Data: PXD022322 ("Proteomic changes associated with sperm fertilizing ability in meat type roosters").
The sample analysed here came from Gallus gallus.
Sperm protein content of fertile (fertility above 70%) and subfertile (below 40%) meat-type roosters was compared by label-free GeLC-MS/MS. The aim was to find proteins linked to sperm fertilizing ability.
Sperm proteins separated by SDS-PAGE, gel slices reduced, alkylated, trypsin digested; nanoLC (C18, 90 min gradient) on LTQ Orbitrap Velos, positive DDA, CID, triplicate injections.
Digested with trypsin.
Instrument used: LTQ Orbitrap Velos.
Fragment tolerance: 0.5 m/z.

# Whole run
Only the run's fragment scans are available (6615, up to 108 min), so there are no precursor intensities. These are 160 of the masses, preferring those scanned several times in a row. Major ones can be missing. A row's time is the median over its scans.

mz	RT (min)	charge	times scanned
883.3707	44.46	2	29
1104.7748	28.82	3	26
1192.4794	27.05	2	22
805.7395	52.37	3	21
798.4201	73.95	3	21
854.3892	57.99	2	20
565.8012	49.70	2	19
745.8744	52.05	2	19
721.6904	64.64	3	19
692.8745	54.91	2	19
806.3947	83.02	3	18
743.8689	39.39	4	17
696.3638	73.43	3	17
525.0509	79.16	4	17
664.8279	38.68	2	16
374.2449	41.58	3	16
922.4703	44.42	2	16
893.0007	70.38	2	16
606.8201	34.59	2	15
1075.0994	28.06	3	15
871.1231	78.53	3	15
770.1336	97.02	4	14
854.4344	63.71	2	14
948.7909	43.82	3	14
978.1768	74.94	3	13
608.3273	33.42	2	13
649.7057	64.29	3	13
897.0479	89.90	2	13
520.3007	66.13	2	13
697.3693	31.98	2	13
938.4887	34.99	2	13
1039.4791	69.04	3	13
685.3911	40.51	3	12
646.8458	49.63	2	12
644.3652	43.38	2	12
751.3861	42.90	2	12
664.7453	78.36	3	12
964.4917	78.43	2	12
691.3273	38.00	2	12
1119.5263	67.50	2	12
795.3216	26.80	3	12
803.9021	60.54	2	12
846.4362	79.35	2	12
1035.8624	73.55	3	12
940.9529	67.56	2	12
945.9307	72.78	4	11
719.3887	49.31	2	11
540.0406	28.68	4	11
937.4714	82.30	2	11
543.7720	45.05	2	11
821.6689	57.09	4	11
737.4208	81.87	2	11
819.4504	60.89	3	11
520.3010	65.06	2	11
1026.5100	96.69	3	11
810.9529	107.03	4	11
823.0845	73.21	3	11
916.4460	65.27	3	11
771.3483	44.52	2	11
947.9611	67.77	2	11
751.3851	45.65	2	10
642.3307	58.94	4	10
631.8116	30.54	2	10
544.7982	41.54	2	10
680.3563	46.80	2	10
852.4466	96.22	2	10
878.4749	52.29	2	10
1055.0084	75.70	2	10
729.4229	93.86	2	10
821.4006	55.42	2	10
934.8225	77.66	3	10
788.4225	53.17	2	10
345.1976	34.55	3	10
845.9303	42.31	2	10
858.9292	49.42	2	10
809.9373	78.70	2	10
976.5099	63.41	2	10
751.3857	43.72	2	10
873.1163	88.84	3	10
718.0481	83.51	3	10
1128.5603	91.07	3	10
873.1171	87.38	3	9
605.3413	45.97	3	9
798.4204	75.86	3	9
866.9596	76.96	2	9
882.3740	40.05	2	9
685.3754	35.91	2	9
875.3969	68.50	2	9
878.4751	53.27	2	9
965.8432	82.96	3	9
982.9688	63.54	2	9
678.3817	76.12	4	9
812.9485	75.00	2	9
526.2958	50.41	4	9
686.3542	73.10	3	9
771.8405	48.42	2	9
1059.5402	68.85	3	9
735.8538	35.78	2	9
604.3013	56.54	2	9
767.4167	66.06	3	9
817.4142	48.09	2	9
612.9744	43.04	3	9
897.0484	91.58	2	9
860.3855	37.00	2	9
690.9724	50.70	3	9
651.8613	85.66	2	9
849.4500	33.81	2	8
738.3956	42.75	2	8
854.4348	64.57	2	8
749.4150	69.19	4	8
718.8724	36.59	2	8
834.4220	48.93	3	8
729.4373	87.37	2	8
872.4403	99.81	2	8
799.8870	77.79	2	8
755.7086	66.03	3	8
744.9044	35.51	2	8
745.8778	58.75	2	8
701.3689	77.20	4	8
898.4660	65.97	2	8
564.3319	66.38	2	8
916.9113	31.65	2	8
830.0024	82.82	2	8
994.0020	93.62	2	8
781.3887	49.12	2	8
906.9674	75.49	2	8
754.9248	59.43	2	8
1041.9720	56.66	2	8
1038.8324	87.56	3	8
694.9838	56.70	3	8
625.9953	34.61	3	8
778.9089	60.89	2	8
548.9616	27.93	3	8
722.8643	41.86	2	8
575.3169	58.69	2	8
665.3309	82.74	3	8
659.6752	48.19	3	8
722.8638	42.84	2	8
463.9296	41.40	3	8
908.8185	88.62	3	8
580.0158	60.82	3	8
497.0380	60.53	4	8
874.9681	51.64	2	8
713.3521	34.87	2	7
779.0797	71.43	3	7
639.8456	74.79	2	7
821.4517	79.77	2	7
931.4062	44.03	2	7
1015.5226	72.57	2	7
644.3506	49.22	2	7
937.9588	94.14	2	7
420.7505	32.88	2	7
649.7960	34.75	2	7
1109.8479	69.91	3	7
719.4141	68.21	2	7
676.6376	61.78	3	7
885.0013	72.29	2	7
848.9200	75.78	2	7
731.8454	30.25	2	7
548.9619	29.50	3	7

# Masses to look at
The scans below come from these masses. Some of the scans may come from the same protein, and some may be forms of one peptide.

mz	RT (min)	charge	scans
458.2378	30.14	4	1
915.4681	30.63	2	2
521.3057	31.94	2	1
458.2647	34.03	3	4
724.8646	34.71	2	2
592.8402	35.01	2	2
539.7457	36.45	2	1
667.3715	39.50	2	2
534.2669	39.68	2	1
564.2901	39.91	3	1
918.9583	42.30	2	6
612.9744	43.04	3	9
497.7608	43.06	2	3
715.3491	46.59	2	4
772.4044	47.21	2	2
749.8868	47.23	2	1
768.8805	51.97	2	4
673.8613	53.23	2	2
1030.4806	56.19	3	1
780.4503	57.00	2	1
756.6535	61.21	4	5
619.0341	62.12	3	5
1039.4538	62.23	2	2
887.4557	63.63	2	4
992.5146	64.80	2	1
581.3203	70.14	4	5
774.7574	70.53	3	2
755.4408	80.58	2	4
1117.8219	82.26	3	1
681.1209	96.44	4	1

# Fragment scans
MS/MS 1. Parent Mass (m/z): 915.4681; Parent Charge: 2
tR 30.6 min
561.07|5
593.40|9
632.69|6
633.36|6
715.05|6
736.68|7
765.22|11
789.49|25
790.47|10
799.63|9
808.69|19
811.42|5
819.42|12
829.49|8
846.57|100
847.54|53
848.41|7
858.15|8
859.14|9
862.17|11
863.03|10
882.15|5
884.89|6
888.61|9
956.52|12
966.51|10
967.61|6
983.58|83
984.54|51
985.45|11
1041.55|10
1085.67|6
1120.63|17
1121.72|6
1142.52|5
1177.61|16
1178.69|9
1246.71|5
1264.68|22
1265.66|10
Fragment assignments:
y5: 593.40
y7: 789.49
y8: 846.57
y9: 983.58
y10: 1120.63
y11: 1177.61
y12: 1264.68
y14^2: 765.22
y15^2: 808.69
y16^2: 859.14
b10: 1041.55
y12-18: 1246.71
y15-18^2: 799.63
b9-18: 966.51
a9: 956.52
a8 or b16-18^2: 819.42
y8-17 or b8-18: 829.49
y7 13C: 790.47
b9-18 13C: 967.61
y10 13C: 1121.72
y11 13C: 1178.69
y12 13C: 1265.66
Match: ITSTYSGHHGPVYALAR
Certainty: confident

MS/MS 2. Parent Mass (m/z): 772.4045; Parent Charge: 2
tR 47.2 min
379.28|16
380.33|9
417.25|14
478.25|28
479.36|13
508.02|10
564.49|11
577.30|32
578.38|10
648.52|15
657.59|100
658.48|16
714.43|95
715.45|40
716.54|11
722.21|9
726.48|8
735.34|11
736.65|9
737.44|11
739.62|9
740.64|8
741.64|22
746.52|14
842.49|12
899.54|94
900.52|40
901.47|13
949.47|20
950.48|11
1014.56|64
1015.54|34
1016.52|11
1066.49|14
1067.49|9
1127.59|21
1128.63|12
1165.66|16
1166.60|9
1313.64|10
Fragment assignments:
y3: 379.28
y4: 478.25
y5: 577.30
y6: 714.43
y7: 842.49
y8: 899.54
y9: 1014.56
y9^2: 508.02
y10: 1127.59
y10^2: 564.49
y11: 1313.64
y11^2: 657.59
b3: 417.25
b9: 1066.49
b10: 1165.66
b8-18: 949.47
y4 13C: 479.36
y5 13C: 578.38
y6 13C: 715.45
y8 13C: 900.52
y9 13C: 1015.54
b9 13C: 1067.49
y10 13C: 1128.63
b10 13C: 1166.60
Match: TEWLDGKHVVFGR
Certainty: confident

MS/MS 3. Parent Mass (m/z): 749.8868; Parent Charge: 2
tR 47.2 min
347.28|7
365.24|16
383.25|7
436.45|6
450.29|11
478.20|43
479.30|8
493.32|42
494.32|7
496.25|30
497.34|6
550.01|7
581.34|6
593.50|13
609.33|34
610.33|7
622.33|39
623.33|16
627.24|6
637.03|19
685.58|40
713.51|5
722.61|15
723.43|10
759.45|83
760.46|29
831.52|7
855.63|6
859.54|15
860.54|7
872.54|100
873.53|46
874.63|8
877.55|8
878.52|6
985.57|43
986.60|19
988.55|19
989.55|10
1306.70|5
Fragment assignments:
y3: 436.45
y4: 493.32
y5: 622.33
y6: 759.45
y7: 872.54
y8: 985.57
y9^2: 550.01
y10^2: 593.50
y11^2: 637.03
y12^2: 685.58
b8: 877.55
b4-18: 383.25
b5-18: 496.25
b6-18: 609.33
b7-18: 722.61
b8-18: 859.54
b9-18: 988.55
b12-18: 1306.70
y4 13C: 494.32
b5-18 13C: 497.34
b6-18 13C: 610.33
y5 13C: 623.33
y6 13C: 760.46
y7 13C: 873.53
y8 13C: 986.60
b9-18 13C: 989.55
Match: EPSSLILHEGFNR
Certainty: confident

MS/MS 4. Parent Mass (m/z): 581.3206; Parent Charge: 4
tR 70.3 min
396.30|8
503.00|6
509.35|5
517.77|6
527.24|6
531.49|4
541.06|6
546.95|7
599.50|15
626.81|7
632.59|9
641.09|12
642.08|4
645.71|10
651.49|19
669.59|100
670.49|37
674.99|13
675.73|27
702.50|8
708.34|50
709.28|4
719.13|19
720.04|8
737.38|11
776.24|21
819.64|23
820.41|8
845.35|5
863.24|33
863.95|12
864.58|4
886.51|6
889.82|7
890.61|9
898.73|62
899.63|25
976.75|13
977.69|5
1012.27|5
Fragment assignments:
y9^2: 503.00
y11^2: 641.09
y12^2: 669.59
y13^2: 719.13
y14^2: 776.24
y14^3: 517.77
y15^2: 819.64
y16^2: 863.24
y17^2: 898.73
y17^3: 599.50
y19^2: 976.75
y20^2: 1012.27
y21^3: 708.34
y22^3: 737.38
b6: 527.24
b10: 886.51
b6-18: 509.35
y18^3 or y11-17^2: 632.59
Match: ISVAGVASSNVGYLAHAIHQVTK
Certainty: confident

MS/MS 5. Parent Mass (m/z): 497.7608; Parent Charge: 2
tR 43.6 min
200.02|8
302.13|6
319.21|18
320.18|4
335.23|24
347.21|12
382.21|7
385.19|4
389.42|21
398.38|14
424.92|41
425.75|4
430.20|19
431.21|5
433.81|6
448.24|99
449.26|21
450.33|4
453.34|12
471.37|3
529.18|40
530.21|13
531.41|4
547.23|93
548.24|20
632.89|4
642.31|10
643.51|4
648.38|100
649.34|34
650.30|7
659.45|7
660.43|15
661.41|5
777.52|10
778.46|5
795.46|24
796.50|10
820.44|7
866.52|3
Fragment assignments:
y2: 335.23
y5: 648.38
y6: 795.46
y6^2: 398.38
y7: 866.52
y7^2: 433.81
b3: 200.02
b4: 347.21
b7: 660.43
b8: 820.44
y6-18: 777.52
y6-18^2: 389.42
y7-18^2: 424.92
y8-18^2: 453.34
b7-18: 642.31
a4: 319.21
b5-18 or y3-18: 430.20
y3 or b5: 448.24
y4 or b6: 547.23
y5 13C: 649.34
b7 13C: 661.41
y6 13C: 796.50
Match: AGAFTVIC(+57.02)R
Certainty: confident

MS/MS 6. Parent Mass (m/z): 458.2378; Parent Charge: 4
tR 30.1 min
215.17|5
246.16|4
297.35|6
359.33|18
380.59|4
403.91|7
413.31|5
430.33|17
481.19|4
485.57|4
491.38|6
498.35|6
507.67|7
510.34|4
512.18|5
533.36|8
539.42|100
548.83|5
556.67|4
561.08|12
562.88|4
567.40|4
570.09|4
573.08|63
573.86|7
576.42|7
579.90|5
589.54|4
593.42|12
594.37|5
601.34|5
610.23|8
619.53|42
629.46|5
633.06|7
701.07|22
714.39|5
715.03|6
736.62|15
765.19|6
Fragment assignments:
y2: 246.16
y3: 359.33
y4: 430.33
y5: 593.42
y11^2: 589.54
y12^2: 633.06
y13^2: 714.39
y14^2: 765.19
y15^3: 539.42
y16^3: 573.08
b2: 215.17
b12^2: 619.53
b13^2: 701.07
b14^2: 736.62
y5-17: 576.42
y10^2 or b11-18^2: 561.08
y5 13C: 594.37
Match: ITSTYSGHHGPVYALAR
Certainty: confident

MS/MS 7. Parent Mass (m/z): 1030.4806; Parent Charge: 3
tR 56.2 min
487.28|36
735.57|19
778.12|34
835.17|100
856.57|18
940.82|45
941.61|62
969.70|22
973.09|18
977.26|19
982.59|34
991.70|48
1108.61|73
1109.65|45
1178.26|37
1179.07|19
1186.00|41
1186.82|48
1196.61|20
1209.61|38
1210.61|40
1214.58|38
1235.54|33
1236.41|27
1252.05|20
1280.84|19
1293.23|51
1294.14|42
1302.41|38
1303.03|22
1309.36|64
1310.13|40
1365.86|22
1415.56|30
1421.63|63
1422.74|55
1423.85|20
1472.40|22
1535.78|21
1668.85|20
Fragment assignments:
y4: 487.28
y6: 735.57
y9: 1108.61
y10: 1209.61
y12: 1421.63
y13: 1535.78
y20^2: 1186.00
y21^2: 1235.54
y22^2: 1309.36
y23^2: 1365.86
b9: 856.57
b12: 1214.58
b15^2: 778.12
b16: 1668.85
b16^2: 835.17
b18^2: 940.82
b19^2: 991.70
b22^2: 1178.26
b23^2: 1252.05
b24^2: 1302.41
b26^2: 1415.56
b27^2: 1472.40
b12-18: 1196.61
b24-18^2: 1293.23
y9 13C: 1109.65
y12 13C: 1422.74
Match: SSGGALFVHRDSPENNPDTPFEFTPENK
Certainty: confident

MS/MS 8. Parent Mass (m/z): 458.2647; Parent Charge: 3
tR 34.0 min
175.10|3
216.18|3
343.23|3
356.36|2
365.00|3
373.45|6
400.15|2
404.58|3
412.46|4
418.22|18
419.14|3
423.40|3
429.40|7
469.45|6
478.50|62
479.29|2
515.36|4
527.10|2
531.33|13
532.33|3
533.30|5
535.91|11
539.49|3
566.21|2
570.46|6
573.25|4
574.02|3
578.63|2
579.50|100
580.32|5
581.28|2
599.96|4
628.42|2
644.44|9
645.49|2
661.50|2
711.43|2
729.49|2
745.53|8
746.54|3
Fragment assignments:
y1: 175.10
y4: 531.33
y5: 644.44
y6: 745.53
y6^2: 373.45
y9^2: 535.91
y10^2: 579.50
b2: 216.18
b5: 515.36
b6: 628.42
b7: 729.49
b11^2: 599.96
b4 or y3: 418.22
y8^2 or b9^2: 478.50
y4 13C: 532.33
y5 13C: 645.49
y6 13C: 746.54
Match: SKSDPITLLKDR
Certainty: confident

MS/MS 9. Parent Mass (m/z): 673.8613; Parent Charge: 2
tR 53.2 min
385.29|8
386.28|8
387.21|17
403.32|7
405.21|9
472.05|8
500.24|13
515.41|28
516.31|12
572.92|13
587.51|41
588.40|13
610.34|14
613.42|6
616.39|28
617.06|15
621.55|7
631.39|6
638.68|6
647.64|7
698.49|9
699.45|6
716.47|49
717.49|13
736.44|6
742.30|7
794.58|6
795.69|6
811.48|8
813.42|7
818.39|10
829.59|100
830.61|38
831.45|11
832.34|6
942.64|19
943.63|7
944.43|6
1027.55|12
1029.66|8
Fragment assignments:
y3: 403.32
y5: 587.51
y6: 716.47
y7: 829.59
y8: 942.64
y8^2: 472.05
y9: 1029.66
y9^2: 515.41
y10^2: 572.92
y11^2: 616.39
b4: 405.21
b6: 631.39
b8: 831.45
y3-18: 385.29
y6-18: 698.49
y7-18: 811.48
b4-18: 387.21
b5-18: 500.24
b6-18: 613.42
b7-18: 742.30
b8-18: 813.42
y5 13C: 588.40
y6 13C: 717.49
y7 13C: 830.61
b8 13C: 832.34
y8 13C: 943.63
Match: DSDSILEAIQKK
Certainty: confident

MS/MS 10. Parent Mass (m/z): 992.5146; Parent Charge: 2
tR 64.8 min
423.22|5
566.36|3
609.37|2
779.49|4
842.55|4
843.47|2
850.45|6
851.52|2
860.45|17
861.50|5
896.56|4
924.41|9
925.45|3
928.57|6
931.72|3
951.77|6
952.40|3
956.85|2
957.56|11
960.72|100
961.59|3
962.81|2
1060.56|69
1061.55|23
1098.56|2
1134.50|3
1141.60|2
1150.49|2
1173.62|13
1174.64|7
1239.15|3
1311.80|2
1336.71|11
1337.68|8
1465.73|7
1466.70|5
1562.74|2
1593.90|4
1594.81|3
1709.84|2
Fragment assignments:
y3: 423.22
y5: 609.37
y7: 779.49
y8: 850.45
y10: 1060.56
y11: 1173.62
y12: 1336.71
y13: 1465.73
y14: 1593.90
y16^2: 928.57
b7: 924.41
b9: 1134.50
y8 13C: 851.52
b7 13C: 925.45
y10 13C: 1061.55
y11 13C: 1174.64
y12 13C: 1337.68
y13 13C: 1466.70
y14 13C: 1594.81
Match: KM(+15.99)DKEYLPIAGLADFTR
Certainty: confident

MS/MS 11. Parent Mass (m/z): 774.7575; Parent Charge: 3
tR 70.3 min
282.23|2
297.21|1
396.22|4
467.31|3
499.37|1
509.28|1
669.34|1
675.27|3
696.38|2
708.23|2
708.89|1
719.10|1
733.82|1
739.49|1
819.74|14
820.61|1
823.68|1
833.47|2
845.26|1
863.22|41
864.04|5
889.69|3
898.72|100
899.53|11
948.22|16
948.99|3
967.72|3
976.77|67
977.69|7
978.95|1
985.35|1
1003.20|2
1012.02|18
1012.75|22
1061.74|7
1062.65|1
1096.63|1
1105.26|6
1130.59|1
The same neutral mass as scan 4, at another charge and at about the same time. The peaks in common include that scan's y15^2, y16^2, y17^2, y19^2 and y20^2.
Fragment assignments:
y8^2: 467.31
y15^2: 819.74
y16^2: 863.22
y17^2: 898.72
y18^2: 948.22
y19^2: 976.77
y20^2: 1012.02
y20^3: 675.27
y21^2: 1061.74
y22^2: 1105.26
y17-18^2: 889.69
b3-18: 282.23
Match: ISVAGVASSNVGYLAHAIHQVTK
Certainty: confident

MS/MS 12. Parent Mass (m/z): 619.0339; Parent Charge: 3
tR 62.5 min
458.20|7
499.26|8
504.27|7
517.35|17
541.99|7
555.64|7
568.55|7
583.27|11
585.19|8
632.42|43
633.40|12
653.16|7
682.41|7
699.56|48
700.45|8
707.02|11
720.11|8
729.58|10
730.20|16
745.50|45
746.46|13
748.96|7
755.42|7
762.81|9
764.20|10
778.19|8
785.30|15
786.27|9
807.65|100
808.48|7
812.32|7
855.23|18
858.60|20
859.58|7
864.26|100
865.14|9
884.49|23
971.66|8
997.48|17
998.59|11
Fragment assignments:
y4: 517.35
y5: 632.42
y6: 745.50
y7: 858.60
y8: 971.66
y12^2: 699.56
y13^2: 764.20
y14^2: 807.65
y15^2: 864.26
b4: 458.20
b7: 785.30
b8: 884.49
b9: 997.48
b15^2 or y15-18^2: 855.23
y5 13C: 633.40
y6 13C: 746.46
b7 13C: 786.27
y7 13C: 859.58
b9 13C: 998.59
Match: KLSEPTEVLILDITRK
Certainty: confident

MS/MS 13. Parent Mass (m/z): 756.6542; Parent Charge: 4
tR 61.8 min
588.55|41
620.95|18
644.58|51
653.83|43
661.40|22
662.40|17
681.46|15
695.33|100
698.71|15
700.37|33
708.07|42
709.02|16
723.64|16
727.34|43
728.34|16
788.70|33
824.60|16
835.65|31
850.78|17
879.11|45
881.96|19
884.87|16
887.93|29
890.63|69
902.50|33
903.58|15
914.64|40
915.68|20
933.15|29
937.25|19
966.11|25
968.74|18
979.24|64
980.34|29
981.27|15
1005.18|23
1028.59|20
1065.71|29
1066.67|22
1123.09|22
Fragment assignments:
y5: 661.40
y8: 902.50
y9: 1065.71
y14^2: 835.65
y15^2: 879.11
y16^2: 914.64
y17^2: 979.24
y18^2: 1028.59
y27^3: 966.11
b7: 681.46
b10: 968.74
b16^2: 824.60
b17^2: 881.96
b17^3: 588.55
b18^3: 620.95
b19^3: 653.83
b20^3: 708.07
b21^3: 727.34
b23^3: 788.70
y8 13C: 903.58
y9 13C: 1066.67
Match: KGGLPVEVSTVEASHRDPVYGAIWLQSK
Certainty: confident

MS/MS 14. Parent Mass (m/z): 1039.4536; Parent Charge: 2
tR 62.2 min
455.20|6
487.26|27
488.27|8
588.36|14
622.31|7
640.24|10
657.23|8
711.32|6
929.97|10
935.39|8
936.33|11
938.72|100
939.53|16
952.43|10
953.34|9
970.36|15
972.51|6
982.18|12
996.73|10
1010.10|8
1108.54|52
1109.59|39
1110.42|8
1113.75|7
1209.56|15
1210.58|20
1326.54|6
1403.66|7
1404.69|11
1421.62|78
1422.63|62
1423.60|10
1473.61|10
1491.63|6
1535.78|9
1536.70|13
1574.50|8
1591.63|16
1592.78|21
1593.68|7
Compared with scan 7, the neutral mass is about 1011.53 Da lighter. The peaks in common include scan 7's y4, y9, y10, y12 and y13. Shifted by that mass: that scan's b16 to 657.23 (b6 here).
Fragment assignments:
y4: 487.26
y5: 588.36
y9: 1108.54
y10: 1209.56
y12: 1421.62
y12^2: 711.32
y13: 1535.78
y16^2: 938.72
y17^2: 982.18
b6: 657.23
b9: 970.36
b14: 1591.63
y12-18: 1403.66
y12-17: 1404.69
b6-17: 640.24
b9-18: 952.43
b12-17: 1326.54
b13-17: 1473.61
b14-17: 1574.50
y4 13C: 488.27
y9 13C: 1109.59
y12 13C: 1422.63
Match: DSPENNPDTPFEFTPENK
Certainty: probable

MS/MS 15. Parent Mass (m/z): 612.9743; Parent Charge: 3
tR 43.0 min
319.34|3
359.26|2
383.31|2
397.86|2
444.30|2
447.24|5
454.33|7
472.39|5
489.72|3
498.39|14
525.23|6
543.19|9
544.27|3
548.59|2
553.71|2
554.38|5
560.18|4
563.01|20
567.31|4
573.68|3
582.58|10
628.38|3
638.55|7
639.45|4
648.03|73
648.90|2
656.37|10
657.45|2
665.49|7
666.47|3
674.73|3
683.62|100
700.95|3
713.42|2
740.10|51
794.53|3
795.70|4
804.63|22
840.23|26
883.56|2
Fragment assignments:
y4: 447.24
y6: 665.49
y9^2: 498.39
y10^2: 563.01
y12^2: 648.03
y13^2: 683.62
y14^2: 740.10
y15^2: 804.63
y16^2: 840.23
y17^2: 883.56
b4: 359.26
b5: 472.39
b6: 543.19
b7: 656.37
b8: 713.42
b5-18: 454.33
b6-18: 525.23
y11-18^2 or y11-17^2: 582.58
b6 13C: 544.27
b7 13C: 657.45
y6 13C: 666.47
Match: ASAELALGENSEAFKSGR
Certainty: confident

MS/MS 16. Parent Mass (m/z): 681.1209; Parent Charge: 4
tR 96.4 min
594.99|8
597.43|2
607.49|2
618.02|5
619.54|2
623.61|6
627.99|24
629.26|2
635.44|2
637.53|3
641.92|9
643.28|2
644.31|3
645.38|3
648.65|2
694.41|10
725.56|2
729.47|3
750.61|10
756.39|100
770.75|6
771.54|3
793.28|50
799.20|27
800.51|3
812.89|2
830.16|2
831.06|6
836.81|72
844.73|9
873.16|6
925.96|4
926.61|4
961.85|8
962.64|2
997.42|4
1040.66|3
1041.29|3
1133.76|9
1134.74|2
Fragment assignments:
y14^2: 770.75
y15^2: 844.73
y19^3: 694.41
y20^2: 1133.76
y20^3: 756.39
y22^3: 836.81
y5 or y11^2: 627.99
Match: DVLQWSAAYFTALSKGELLPVKER
Certainty: probable

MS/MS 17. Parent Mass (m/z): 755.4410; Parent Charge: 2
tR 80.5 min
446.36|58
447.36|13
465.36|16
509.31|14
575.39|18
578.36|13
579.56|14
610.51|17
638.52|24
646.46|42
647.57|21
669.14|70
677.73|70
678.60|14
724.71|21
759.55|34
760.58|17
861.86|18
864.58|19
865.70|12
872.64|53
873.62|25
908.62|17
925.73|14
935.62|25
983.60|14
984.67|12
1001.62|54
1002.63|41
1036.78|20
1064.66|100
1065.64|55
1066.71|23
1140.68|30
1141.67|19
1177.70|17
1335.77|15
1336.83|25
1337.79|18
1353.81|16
Fragment assignments:
y4: 446.36
y5: 575.39
y6: 646.46
y7: 759.55
y8: 872.64
y9: 1001.62
y10^2: 579.56
y12: 1353.81
y12^2: 677.73
b5: 509.31
b6: 638.52
b8: 864.58
b9: 935.62
b10: 1064.66
b11: 1177.70
b13: 1335.77
y9-18: 983.60
y10-17: 1140.68
y12-17: 1336.83
a6: 610.51
y4 13C: 447.36
y6 13C: 647.57
y7 13C: 760.58
b8 13C: 865.70
y8 13C: 873.62
y9 13C: 1002.63
b10 13C: 1065.64
y10-17 13C: 1141.67
y12-17 13C: 1337.79
Match: GVPVREILAELTGR
Certainty: confident

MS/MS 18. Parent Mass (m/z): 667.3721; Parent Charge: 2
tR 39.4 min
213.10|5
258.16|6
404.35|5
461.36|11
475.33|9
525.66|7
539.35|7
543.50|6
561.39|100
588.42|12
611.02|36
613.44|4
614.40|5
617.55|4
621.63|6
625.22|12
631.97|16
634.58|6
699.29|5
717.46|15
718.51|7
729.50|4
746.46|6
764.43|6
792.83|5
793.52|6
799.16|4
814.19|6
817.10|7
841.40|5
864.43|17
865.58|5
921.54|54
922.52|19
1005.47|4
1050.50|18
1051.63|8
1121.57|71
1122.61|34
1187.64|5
Fragment assignments:
y3: 404.35
y4: 475.33
y5: 588.42
y6: 717.46
y7: 864.43
y8: 921.54
y8^2: 461.36
y9: 1050.50
y10: 1121.57
y10^2: 561.39
y11^2: 611.02
b2: 213.10
b7: 746.46
b11: 1187.64
y2-18: 258.16
b8-18: 841.40
y7 13C: 865.58
y8 13C: 922.52
y9 13C: 1051.63
y10 13C: 1122.61
Match: IVAEGFEIAKEK
Certainty: confident

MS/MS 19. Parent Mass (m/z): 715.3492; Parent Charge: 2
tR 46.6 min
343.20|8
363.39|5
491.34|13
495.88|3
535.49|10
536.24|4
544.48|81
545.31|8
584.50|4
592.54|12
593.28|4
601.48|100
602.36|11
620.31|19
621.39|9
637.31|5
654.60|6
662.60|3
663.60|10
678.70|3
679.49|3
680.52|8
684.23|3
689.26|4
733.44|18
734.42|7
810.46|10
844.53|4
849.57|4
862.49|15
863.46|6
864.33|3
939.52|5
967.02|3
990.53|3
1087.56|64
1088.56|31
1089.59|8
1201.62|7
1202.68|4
Fragment assignments:
y3: 363.39
y4: 491.34
y5: 620.31
y6: 733.44
y7: 862.49
y8: 990.53
y8^2: 495.88
y9: 1087.56
y9^2: 544.48
y10: 1201.62
y10^2: 601.48
b3: 343.20
b7: 810.46
b8: 939.52
y7-18: 844.53
y9-18^2: 535.49
y10-18^2: 592.54
y5 13C: 621.39
y6 13C: 734.42
y7 13C: 863.46
y9 13C: 1088.56
y10 13C: 1202.68
Match: DINPQELEQTSR
Certainty: confident

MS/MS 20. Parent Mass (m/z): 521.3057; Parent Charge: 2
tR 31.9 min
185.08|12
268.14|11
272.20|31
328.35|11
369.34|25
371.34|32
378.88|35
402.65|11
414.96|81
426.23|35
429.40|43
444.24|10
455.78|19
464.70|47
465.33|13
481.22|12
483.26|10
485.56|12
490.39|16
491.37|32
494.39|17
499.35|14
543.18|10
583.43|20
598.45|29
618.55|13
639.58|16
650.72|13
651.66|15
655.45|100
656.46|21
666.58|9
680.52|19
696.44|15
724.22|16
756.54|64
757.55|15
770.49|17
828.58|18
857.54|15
Fragment assignments:
y2: 272.20
y3: 371.34
y4: 499.35
y5: 598.45
y6: 655.45
y6^2: 328.35
y7: 756.54
y7^2: 378.88
y8: 857.54
y8^2: 429.40
y9^2: 464.70
b2: 185.08
b5: 444.24
b6: 543.18
b8: 770.49
b3-18: 268.14
b5-18: 426.23
y6 13C: 656.46
y7 13C: 757.55
Match: (+42.01)-AATTGVKVPR
Certainty: confident

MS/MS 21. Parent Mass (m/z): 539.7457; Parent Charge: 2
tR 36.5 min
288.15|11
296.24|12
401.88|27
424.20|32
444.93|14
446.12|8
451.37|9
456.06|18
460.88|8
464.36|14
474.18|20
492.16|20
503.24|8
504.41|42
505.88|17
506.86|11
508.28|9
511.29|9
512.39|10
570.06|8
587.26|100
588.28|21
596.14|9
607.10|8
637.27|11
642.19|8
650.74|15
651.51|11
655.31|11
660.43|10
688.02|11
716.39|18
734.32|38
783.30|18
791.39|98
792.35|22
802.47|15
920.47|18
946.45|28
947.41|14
Fragment assignments:
y2: 296.24
y3: 424.20
y4: 587.26
y5: 734.32
y6: 791.39
y7: 920.47
y7^2: 460.88
b3: 288.15
b5: 492.16
b6: 655.31
b7: 783.30
b8: 946.45
b5-18: 474.18
b6-18: 637.27
y4 13C: 588.28
y6 13C: 792.35
b8 13C: 947.41
Match: TGEGFYKYN
Certainty: confident

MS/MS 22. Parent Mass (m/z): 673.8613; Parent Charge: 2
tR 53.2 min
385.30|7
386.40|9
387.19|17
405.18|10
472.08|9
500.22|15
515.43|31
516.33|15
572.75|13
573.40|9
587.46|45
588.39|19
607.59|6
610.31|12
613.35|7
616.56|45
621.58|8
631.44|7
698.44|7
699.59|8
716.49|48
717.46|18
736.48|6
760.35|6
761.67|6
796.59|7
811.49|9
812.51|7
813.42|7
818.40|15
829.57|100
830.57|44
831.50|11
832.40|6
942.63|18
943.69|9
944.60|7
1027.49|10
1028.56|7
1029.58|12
The same precursor as scan 9 and at about the same time. The peaks in common include that scan's y5, y6, y7, y8, y8^2, y9, y9^2 and y11^2.
Fragment assignments:
y5: 587.46
y6: 716.49
y7: 829.57
y8: 942.63
y8^2: 472.08
y9: 1029.58
y9^2: 515.43
y11^2: 616.56
b4: 405.18
b6: 631.44
b7: 760.35
y3-18: 385.30
y6-18: 698.44
y6-17: 699.59
y7-18: 811.49
b4-18: 387.19
b5-18: 500.22
b6-18: 613.35
b8-18: 813.42
y5 13C: 588.39
y6 13C: 717.46
y7 13C: 830.57
y8 13C: 943.69
Match: DSDSILEAIQKK
Certainty: confident

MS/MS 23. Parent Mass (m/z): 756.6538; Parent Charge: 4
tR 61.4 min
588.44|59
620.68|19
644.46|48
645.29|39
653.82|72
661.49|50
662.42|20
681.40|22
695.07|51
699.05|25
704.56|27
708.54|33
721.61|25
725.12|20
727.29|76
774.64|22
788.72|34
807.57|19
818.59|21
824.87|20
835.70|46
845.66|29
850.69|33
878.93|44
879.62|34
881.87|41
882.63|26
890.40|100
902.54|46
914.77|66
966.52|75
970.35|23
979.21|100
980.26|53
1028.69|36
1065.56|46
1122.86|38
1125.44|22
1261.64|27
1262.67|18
The same precursor as scan 13 and at about the same time. Shared peaks include that scan's y5, y8, y9, y14^2, y15^2, y16^2, y17^2 and y18^2.
Fragment assignments:
y5: 661.49
y6: 774.64
y7: 845.66
y8: 902.54
y9: 1065.56
y11: 1261.64
y14^2: 835.70
y15^2: 878.93
y16^2: 914.77
y17^2: 979.21
y18^2: 1028.69
y20^2: 1122.86
y24^3: 890.40
b7: 681.40
b17^2: 881.87
b21^3: 727.29
b22^2: 1125.44
b23^3: 788.72
b16^2 or y22^3: 824.87
y5 13C: 662.42
y11 13C: 1262.67
Match: KGGLPVEVSTVEASHRDPVYGAIWLQSK
Certainty: confident

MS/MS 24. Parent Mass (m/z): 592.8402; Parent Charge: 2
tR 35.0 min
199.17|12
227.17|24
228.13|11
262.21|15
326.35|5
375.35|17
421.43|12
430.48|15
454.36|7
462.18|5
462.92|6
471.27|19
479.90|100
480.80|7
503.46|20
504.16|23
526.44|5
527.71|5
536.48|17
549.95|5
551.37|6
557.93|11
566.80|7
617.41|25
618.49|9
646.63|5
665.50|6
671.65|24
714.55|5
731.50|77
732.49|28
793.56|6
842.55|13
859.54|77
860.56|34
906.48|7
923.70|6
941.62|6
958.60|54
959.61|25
Fragment assignments:
y2: 262.21
y3: 375.35
y4: 503.46
y5: 617.41
y6: 731.50
y7: 859.54
y7^2: 430.48
y8: 958.60
y8^2: 479.90
y9^2: 536.48
b2: 227.17
b3: 326.35
b4: 454.36
b8: 923.70
y6-17: 714.55
y7-17: 842.55
y7-18^2: 421.43
y8-17: 941.62
b5-17: 551.37
b6-17: 665.50
b7-17: 793.56
b8-17: 906.48
a2: 199.17
y5 13C: 618.49
y6 13C: 732.49
y7 13C: 860.56
y8 13C: 959.61
Match: LLVQNNQLSR
Certainty: confident

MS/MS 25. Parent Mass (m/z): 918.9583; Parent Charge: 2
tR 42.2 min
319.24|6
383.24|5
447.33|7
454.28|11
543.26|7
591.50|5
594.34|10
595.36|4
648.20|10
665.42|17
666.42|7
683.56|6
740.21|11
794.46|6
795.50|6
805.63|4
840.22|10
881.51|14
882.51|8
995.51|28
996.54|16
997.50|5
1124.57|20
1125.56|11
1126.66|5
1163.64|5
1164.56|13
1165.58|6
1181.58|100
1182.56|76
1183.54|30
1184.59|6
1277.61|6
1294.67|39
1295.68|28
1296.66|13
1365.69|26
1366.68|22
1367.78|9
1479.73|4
The same neutral mass as scan 15, in a different charge state. Shared peaks include scan 15's b6, y4, y6, y12^2, y13^2, y14^2 and y16^2.
Fragment assignments:
y3: 319.24
y4: 447.33
y5: 594.34
y6: 665.42
y7: 794.46
y8: 881.51
y9: 995.51
y10: 1124.57
y11: 1181.58
y11^2: 591.50
y12: 1294.67
y12^2: 648.20
y13: 1365.69
y13^2: 683.56
y14^2: 740.21
y16^2: 840.22
b6: 543.26
y11-18: 1163.64
y11-17: 1164.56
y12-17: 1277.61
b5-18: 454.28
y5 13C: 595.36
y6 13C: 666.42
y8 13C: 882.51
y9 13C: 996.54
y10 13C: 1125.56
y11-17 13C: 1165.58
y11 13C: 1182.56
y12 13C: 1295.68
y13 13C: 1366.68
Match: ASAELALGENSEAFKSGR
Certainty: confident

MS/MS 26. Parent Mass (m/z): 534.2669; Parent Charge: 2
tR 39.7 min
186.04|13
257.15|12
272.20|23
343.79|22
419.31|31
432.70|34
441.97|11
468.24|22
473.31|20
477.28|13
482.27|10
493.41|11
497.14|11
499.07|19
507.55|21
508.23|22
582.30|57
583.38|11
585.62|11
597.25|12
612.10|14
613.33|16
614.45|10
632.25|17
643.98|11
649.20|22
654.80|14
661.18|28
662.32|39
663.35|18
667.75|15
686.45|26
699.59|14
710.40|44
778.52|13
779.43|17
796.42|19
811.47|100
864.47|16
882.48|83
Fragment assignments:
y2: 272.20
y3: 419.31
y4: 582.30
y5: 710.40
y6: 811.47
y7: 882.48
y7^2: 441.97
y8^2: 477.28
b2: 186.04
b3: 257.15
b6: 649.20
b7: 796.42
y7-18: 864.47
b5-18: 468.24
b6-17: 632.25
b7-17: 779.43
y4 13C: 583.38
Match: NAATQYFPR
Certainty: confident

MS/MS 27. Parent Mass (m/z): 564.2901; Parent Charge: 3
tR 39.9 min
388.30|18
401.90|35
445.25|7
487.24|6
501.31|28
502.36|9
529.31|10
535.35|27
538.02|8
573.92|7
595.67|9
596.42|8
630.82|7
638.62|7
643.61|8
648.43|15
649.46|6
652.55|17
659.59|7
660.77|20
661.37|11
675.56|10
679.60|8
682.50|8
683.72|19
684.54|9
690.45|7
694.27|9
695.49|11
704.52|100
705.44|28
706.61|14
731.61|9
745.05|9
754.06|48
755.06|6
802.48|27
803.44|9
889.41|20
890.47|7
Fragment assignments:
y3: 388.30
y4: 501.31
y5: 648.43
y6: 705.44
y7^2: 401.90
y10^2: 573.92
y11^2: 660.77
y12^2: 704.52
y13^2: 754.06
b8: 889.41
b8^2: 445.25
b12^2: 652.55
y12-18^2: 695.49
y13-18^2: 745.05
y7 or y14^2: 802.48
y4 13C: 502.36
y5 13C: 649.46
y6 13C: 706.61
b8 13C: 890.47
Match: SPVSC(+71.04)KDTPGFIVNR
Certainty: probable

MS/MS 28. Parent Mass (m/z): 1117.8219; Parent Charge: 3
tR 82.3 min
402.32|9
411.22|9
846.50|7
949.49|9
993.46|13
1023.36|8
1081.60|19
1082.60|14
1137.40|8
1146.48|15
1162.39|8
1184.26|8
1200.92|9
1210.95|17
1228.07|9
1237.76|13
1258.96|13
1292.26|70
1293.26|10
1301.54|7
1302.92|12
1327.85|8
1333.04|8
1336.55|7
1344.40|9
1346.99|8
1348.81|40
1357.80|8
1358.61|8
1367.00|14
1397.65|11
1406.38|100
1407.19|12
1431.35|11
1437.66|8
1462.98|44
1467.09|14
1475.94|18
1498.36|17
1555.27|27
Fragment assignments:
y4: 402.32
y8: 846.50
y9: 993.46
y11: 1237.76
y13: 1437.66
y18^2: 1081.60
y19^2: 1146.48
y20^2: 1210.95
y21^2: 1292.26
y22^2: 1348.81
y23^2: 1406.38
y24^2: 1462.98
y25^2: 1498.36
y26^2: 1555.27
b24^2: 1475.94
b4-17: 411.22
b11-17: 1336.55
b23-18^2: 1431.35
a10: 1162.39
b22-18^2 or b22-17^2: 1367.00
b24-17^2 or b24-18^2: 1467.09
Match: QNNAIDIYEEYFREEEADEFEDEAPSAK
Certainty: confident

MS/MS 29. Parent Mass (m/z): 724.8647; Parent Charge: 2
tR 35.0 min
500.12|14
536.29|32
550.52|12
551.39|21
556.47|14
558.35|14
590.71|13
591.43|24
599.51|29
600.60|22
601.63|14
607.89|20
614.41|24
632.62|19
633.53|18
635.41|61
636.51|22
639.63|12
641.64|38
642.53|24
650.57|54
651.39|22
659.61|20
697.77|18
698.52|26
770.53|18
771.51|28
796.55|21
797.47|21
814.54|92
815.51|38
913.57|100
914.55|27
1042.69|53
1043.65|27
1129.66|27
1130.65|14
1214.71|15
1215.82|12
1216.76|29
Fragment assignments:
y5: 536.29
y6: 635.41
y12^2: 639.63
b6: 614.41
b8: 814.54
b9: 913.57
b10: 1042.69
b11: 1129.66
b12: 1216.76
b13^2: 659.61
b8-18: 796.55
y6 13C: 636.51
b8 13C: 815.51
b9 13C: 914.55
b10 13C: 1043.65
b11 13C: 1130.65
Match: GNEKGQTVVESSTL
Certainty: confident

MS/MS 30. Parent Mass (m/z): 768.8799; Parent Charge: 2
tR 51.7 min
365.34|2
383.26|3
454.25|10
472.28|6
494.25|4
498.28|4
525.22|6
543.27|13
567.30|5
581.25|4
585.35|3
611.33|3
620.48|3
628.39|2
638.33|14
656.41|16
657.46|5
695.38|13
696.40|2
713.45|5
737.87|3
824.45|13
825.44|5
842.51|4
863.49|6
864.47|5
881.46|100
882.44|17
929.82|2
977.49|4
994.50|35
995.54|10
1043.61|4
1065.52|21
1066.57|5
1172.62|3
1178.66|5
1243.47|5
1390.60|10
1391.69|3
Relative to scan 15, this peptide measures about 300.16 Da lighter. The peaks in common include scan 15's b5, b6, b7 and b8. Moved by the same mass: that scan's y6 to 365.34 (y3 here).
Fragment assignments:
y3: 365.34
y4: 494.25
y5: 581.25
y6: 695.38
y7: 824.45
y8: 881.46
y9: 994.50
y10: 1065.52
y11: 1178.66
b5: 472.28
b6: 543.27
b7: 656.41
b8: 713.45
b9: 842.51
b11: 1043.61
b12: 1172.62
b13: 1243.47
b14: 1390.60
y8-18: 863.49
y9-17: 977.49
b5-18: 454.25
b6-18: 525.22
b7-18: 638.33
a7: 628.39
b7 13C: 657.46
y7 13C: 825.44
y8 13C: 882.44
y9 13C: 995.54
y10 13C: 1066.57
b14 13C: 1391.69
Match: ASAELALGENSEAFK
Certainty: confident

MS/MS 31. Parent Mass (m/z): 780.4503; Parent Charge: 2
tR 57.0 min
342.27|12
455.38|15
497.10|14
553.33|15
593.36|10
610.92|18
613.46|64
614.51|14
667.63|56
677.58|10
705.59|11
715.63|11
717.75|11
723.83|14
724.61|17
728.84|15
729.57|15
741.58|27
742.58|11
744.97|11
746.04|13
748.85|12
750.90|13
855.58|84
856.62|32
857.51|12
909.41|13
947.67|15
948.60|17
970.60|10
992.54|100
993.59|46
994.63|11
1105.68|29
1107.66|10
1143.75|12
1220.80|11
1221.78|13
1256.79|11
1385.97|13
Fragment assignments:
y5: 613.46
y6: 741.58
y7: 855.58
y8: 992.54
y8^2: 497.10
y9: 1105.68
y9^2: 553.33
y10: 1220.80
y10^2: 610.92
y11^2: 667.63
b4: 455.38
b6: 705.59
b8: 947.67
b10: 1143.75
b11: 1256.79
b12: 1385.97
y5 13C: 614.51
y6 13C: 742.58
y7 13C: 856.62
y8 13C: 993.59
Match: LLIDIHNQPVLER
Certainty: confident

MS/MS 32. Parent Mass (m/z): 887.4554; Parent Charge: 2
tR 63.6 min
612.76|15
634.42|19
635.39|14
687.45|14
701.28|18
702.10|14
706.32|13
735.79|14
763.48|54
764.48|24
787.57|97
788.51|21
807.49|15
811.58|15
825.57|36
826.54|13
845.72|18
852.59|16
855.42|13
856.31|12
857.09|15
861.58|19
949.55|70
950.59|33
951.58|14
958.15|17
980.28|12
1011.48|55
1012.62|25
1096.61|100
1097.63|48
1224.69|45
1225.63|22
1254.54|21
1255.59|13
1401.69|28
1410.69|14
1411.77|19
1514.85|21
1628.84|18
Fragment assignments:
y5: 634.42
y6: 763.48
y8: 949.55
y9: 1096.61
y10: 1224.69
y12: 1410.69
y13^2: 787.57
b7: 825.57
b9: 1011.48
b11: 1254.54
b12: 1401.69
b13: 1514.85
b7-18: 807.49
y6 13C: 764.48
b7 13C: 826.54
y8 13C: 950.59
b9 13C: 1012.62
y9 13C: 1097.63
y10 13C: 1225.63
b11 13C: 1255.59
Match: SIYGEKFADENFILK
Certainty: confident

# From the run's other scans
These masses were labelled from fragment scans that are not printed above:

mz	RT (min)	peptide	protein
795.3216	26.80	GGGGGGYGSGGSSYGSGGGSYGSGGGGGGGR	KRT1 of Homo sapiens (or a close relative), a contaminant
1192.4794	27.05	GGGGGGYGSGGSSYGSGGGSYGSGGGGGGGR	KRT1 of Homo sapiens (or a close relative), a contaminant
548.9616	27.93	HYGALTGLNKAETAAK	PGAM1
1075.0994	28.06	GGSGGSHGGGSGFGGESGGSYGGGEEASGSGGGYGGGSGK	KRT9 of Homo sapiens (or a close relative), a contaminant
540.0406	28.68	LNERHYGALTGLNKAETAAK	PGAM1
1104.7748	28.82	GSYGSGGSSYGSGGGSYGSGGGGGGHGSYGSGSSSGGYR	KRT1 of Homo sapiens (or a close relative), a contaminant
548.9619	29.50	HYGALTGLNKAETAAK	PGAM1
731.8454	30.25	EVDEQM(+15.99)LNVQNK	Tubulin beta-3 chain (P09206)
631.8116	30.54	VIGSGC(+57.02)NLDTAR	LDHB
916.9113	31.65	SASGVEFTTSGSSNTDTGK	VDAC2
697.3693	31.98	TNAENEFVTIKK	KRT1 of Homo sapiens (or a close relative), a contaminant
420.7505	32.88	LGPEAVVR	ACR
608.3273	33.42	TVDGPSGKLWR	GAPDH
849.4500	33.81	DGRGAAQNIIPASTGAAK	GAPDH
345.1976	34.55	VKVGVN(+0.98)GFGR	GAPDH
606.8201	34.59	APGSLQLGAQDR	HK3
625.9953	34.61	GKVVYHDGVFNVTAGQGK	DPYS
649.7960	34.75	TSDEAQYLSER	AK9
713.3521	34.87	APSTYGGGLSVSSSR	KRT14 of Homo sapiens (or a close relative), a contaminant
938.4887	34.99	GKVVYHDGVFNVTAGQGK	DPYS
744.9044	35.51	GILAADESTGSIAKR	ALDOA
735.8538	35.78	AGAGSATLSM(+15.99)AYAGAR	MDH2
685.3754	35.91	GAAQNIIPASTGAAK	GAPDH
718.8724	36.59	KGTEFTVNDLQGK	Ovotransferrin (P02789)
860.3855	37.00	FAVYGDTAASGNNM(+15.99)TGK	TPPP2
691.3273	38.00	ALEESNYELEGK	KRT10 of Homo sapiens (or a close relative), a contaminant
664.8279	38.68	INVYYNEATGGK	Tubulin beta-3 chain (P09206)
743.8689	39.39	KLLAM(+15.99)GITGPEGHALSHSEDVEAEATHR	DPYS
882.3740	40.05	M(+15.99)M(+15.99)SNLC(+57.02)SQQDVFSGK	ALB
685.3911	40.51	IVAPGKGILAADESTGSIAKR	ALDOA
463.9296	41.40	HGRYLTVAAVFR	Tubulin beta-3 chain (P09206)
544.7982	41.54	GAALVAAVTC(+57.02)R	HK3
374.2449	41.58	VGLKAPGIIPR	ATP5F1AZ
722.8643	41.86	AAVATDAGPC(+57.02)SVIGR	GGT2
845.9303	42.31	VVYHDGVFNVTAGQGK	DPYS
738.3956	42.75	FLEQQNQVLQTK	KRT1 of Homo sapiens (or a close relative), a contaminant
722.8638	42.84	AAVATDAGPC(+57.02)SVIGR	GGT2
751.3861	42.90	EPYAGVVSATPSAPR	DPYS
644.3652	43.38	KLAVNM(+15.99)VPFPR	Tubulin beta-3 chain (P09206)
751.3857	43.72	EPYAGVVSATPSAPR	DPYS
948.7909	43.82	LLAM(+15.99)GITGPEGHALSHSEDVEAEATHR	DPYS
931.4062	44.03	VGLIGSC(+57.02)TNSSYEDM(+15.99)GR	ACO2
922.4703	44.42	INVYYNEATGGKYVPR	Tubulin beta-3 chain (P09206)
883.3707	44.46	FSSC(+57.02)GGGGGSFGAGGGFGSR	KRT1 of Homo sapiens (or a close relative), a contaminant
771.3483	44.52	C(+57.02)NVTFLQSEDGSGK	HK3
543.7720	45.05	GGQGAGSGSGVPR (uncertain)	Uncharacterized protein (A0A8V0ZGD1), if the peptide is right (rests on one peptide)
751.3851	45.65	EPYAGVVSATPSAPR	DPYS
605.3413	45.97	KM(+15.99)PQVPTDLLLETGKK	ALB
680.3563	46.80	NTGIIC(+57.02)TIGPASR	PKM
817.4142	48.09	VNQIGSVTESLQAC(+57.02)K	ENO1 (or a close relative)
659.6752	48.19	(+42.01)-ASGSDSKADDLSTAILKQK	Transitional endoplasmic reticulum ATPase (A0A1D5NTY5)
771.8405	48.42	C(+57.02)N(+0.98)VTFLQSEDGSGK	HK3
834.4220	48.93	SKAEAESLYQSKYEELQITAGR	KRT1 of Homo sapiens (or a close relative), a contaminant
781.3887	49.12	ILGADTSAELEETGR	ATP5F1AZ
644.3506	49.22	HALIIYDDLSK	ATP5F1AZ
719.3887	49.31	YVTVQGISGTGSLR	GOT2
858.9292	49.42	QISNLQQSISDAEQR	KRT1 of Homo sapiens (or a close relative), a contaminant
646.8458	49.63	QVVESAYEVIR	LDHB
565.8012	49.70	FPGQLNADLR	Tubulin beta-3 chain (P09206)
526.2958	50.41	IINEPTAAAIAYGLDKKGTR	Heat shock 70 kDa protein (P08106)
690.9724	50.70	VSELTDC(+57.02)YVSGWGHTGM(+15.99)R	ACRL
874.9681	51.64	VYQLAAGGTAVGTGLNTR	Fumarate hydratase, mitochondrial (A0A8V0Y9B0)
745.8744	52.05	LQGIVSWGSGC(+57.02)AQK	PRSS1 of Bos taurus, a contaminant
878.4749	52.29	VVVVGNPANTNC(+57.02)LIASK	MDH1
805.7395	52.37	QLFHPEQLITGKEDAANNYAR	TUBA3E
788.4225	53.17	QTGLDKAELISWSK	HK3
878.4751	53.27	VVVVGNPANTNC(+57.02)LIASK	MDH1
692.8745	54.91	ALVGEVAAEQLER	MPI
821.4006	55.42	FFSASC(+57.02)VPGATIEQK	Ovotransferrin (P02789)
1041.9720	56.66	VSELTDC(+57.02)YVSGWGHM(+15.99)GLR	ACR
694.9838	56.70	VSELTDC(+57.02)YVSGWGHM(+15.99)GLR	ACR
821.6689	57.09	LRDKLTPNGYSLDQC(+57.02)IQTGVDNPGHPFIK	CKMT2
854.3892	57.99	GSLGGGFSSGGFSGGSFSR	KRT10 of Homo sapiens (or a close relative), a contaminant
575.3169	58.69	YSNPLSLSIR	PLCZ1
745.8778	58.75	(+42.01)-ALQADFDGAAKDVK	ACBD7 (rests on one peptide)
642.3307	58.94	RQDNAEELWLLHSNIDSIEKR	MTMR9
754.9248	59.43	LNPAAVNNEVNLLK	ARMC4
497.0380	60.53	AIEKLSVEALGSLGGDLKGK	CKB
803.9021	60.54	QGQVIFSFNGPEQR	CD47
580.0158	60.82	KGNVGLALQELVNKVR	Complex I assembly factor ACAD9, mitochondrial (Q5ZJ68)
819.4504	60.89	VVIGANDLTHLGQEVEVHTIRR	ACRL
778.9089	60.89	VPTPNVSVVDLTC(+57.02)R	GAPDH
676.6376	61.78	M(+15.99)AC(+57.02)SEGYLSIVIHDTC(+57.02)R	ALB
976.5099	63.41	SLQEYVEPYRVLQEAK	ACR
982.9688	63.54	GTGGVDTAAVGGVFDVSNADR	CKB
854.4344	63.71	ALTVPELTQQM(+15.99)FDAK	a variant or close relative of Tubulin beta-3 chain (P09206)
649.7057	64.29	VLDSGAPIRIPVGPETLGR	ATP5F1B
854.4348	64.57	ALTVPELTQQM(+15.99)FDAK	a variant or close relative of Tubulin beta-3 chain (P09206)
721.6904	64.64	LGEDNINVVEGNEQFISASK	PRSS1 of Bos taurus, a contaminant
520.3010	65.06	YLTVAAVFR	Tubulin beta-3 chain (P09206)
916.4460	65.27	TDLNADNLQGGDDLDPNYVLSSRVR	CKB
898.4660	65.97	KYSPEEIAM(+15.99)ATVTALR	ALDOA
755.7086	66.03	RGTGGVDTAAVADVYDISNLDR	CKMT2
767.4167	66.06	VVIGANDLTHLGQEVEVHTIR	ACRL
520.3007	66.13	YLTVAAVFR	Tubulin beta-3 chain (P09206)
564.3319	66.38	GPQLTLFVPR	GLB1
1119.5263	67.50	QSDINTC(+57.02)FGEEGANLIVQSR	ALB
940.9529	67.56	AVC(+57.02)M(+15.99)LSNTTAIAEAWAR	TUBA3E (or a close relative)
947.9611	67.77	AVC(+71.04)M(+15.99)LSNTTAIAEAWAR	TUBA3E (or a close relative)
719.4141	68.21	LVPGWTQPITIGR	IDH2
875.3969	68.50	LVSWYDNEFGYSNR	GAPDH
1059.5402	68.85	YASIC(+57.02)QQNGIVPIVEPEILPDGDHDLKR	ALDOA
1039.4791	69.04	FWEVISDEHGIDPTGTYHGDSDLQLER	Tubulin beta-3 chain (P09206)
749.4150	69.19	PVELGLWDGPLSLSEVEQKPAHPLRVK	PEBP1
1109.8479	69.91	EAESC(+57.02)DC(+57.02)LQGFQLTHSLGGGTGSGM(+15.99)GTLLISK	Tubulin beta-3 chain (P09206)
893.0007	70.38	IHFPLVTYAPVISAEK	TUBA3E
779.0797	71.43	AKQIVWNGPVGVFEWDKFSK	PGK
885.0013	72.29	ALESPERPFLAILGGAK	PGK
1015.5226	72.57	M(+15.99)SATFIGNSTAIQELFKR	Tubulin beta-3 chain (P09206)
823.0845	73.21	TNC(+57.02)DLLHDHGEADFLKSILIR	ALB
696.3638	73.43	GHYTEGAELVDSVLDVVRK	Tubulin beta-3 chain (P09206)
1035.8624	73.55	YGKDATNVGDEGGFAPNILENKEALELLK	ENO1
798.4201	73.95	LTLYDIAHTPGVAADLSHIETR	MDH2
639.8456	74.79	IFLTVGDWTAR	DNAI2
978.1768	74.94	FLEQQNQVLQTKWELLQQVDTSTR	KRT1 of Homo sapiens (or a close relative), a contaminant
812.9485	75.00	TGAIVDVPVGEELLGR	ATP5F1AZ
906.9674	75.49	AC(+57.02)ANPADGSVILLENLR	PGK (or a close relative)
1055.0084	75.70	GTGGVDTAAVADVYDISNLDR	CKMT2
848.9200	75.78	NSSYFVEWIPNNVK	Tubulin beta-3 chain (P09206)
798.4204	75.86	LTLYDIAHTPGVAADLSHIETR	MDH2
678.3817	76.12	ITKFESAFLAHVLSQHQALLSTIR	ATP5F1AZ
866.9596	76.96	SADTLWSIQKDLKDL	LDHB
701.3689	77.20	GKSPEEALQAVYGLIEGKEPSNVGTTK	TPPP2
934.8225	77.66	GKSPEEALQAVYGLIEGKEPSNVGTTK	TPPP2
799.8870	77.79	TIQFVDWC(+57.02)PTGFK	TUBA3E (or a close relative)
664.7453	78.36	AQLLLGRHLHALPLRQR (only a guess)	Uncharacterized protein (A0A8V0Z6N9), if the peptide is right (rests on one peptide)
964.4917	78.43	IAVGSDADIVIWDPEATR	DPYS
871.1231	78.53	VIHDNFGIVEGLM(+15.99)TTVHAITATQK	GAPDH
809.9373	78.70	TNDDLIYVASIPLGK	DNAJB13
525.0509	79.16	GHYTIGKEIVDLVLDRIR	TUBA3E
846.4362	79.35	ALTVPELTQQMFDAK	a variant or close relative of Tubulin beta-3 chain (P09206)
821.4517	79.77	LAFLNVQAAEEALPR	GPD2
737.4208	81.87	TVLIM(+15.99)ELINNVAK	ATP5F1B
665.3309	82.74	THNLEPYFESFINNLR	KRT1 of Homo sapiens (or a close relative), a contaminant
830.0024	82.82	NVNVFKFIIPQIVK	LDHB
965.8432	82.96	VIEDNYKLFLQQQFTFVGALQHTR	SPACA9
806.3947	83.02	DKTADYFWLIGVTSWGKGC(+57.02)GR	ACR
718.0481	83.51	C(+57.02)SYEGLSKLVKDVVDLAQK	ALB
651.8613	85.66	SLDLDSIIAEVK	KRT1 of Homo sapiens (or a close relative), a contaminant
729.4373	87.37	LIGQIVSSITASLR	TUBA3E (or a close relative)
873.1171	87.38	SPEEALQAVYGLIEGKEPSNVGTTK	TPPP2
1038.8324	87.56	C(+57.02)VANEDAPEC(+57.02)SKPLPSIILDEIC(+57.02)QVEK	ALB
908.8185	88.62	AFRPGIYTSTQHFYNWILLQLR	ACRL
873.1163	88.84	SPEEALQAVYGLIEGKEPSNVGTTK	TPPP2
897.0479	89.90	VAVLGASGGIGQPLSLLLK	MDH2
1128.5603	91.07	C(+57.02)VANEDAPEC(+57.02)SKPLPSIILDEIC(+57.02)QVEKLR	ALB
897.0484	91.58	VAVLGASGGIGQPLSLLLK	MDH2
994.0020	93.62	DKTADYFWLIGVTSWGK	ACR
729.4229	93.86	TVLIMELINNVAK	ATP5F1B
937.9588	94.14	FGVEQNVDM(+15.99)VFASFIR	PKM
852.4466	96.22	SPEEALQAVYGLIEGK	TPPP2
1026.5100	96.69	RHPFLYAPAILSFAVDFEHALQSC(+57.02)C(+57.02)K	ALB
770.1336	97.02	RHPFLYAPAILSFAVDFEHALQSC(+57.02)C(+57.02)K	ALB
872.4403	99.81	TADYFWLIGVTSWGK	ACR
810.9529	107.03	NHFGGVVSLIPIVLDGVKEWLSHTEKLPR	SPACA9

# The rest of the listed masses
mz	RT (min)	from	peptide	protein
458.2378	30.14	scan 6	ITSTYSGHHGPVYALAR	DNAI2
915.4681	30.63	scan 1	ITSTYSGHHGPVYALAR	DNAI2
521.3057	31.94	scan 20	(+42.01)-AATTGVKVPR	UBE2V1
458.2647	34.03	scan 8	SKSDPITLLKDR	PDHA2
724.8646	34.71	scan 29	GNEKGQTVVESSTL	AQP7
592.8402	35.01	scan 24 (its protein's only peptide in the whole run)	LLVQNNQLSR	LRRIQ4 (rests on one peptide)
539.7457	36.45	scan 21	TGEGFYKYN	HADH
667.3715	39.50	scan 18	IVAEGFEIAKEK	CCT6
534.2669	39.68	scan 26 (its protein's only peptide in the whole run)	NAATQYFPR	WDR63 (rests on one peptide)
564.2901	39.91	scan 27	SPVSC(+71.04)KDTPGFIVNR	HADH
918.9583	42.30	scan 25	ASAELALGENSEAFKSGR	GOT2
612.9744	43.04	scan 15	ASAELALGENSEAFKSGR	GOT2
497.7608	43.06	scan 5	AGAFTVIC(+57.02)R	GOT2
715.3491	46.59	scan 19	DINPQELEQTSR	DNAI2
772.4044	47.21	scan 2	TEWLDGKHVVFGR	Peptidyl-prolyl cis-trans isomerase (D0EKR3)
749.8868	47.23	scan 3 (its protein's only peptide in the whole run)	EPSSLILHEGFNR	PRSS55 (rests on one peptide)
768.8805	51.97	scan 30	ASAELALGENSEAFK	GOT2
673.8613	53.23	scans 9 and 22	DSDSILEAIQKK	NDUFV2
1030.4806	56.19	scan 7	SSGGALFVHRDSPENNPDTPFEFTPENK	NDUFV2
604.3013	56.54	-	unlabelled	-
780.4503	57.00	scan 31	LLIDIHNQPVLER	AQP7
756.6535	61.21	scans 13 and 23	KGGLPVEVSTVEASHRDPVYGAIWLQSK	DNAI2
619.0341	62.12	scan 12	KLSEPTEVLILDITRK	DNAI2
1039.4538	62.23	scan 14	DSPENNPDTPFEFTPENK	NDUFV2
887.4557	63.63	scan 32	SIYGEKFADENFILK	Peptidyl-prolyl cis-trans isomerase (D0EKR3)
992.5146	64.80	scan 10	KM(+15.99)DKEYLPIAGLADFTR	GOT2
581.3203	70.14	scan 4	ISVAGVASSNVGYLAHAIHQVTK	GOT2
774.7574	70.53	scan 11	ISVAGVASSNVGYLAHAIHQVTK	GOT2
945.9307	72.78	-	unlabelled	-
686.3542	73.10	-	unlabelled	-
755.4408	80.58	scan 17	GVPVREILAELTGR	PDHA2
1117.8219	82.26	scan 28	QNNAIDIYEEYFREEEADEFEDEAPSAK	DNAI2
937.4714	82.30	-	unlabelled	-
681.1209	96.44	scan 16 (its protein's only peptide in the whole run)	DVLQWSAAYFTALSKGELLPVKER	ROPN1L (rests on one peptide)

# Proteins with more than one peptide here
- Scans 1, 6, 12, 13, 19, 23 and 28: 5 peptides of Dynein axonemal intermediate chain 2 (DNAI2, F1NQ70). These scans cover residues 84-95, 123-150, 248-275, 296-311 and 356-372 of its 608 residues.
- Scans 2 and 32: 2 peptides of Peptidyl-prolyl cis-trans isomerase (D0EKR3). These scans cover residues 77-91 and 119-131 of its 165 residues.
- Scans 4, 5, 10, 11, 15, 25 and 30: 5 peptides of Aspartate aminotransferase, mitochondrial (GOT2, P00508). These scans cover residues 84-118, 281-289 and 401-423 of its 423 residues.
- Scans 7, 9, 14 and 22: 3 peptides of NADH dehydrogenase [ubiquinone] flavoprotein 2, mitochondrial (NDUFV2, A0A1D5PI06). These scans cover residues 29-56 and 140-151 of its 245 residues.
- Scans 8 and 17: 2 peptides of Pyruvate dehydrogenase E1 component subunit alpha (PDHA2, A0A1D5PEH3). These scans cover residues 140-153 and 324-335 of its 404 residues.
- Scans 21 and 27: 2 peptides of Hydroxyacyl-coenzyme A dehydrogenase, mitochondrial (HADH, A0A8V0XIM8). These scans cover residues 275-289 and 374-382 of its 382 residues.
- Scans 29 and 31: 2 peptides of Aquaporin 7 (AQP7, A0A8V0YDK5). These scans cover residues 338-364 of its 364 residues.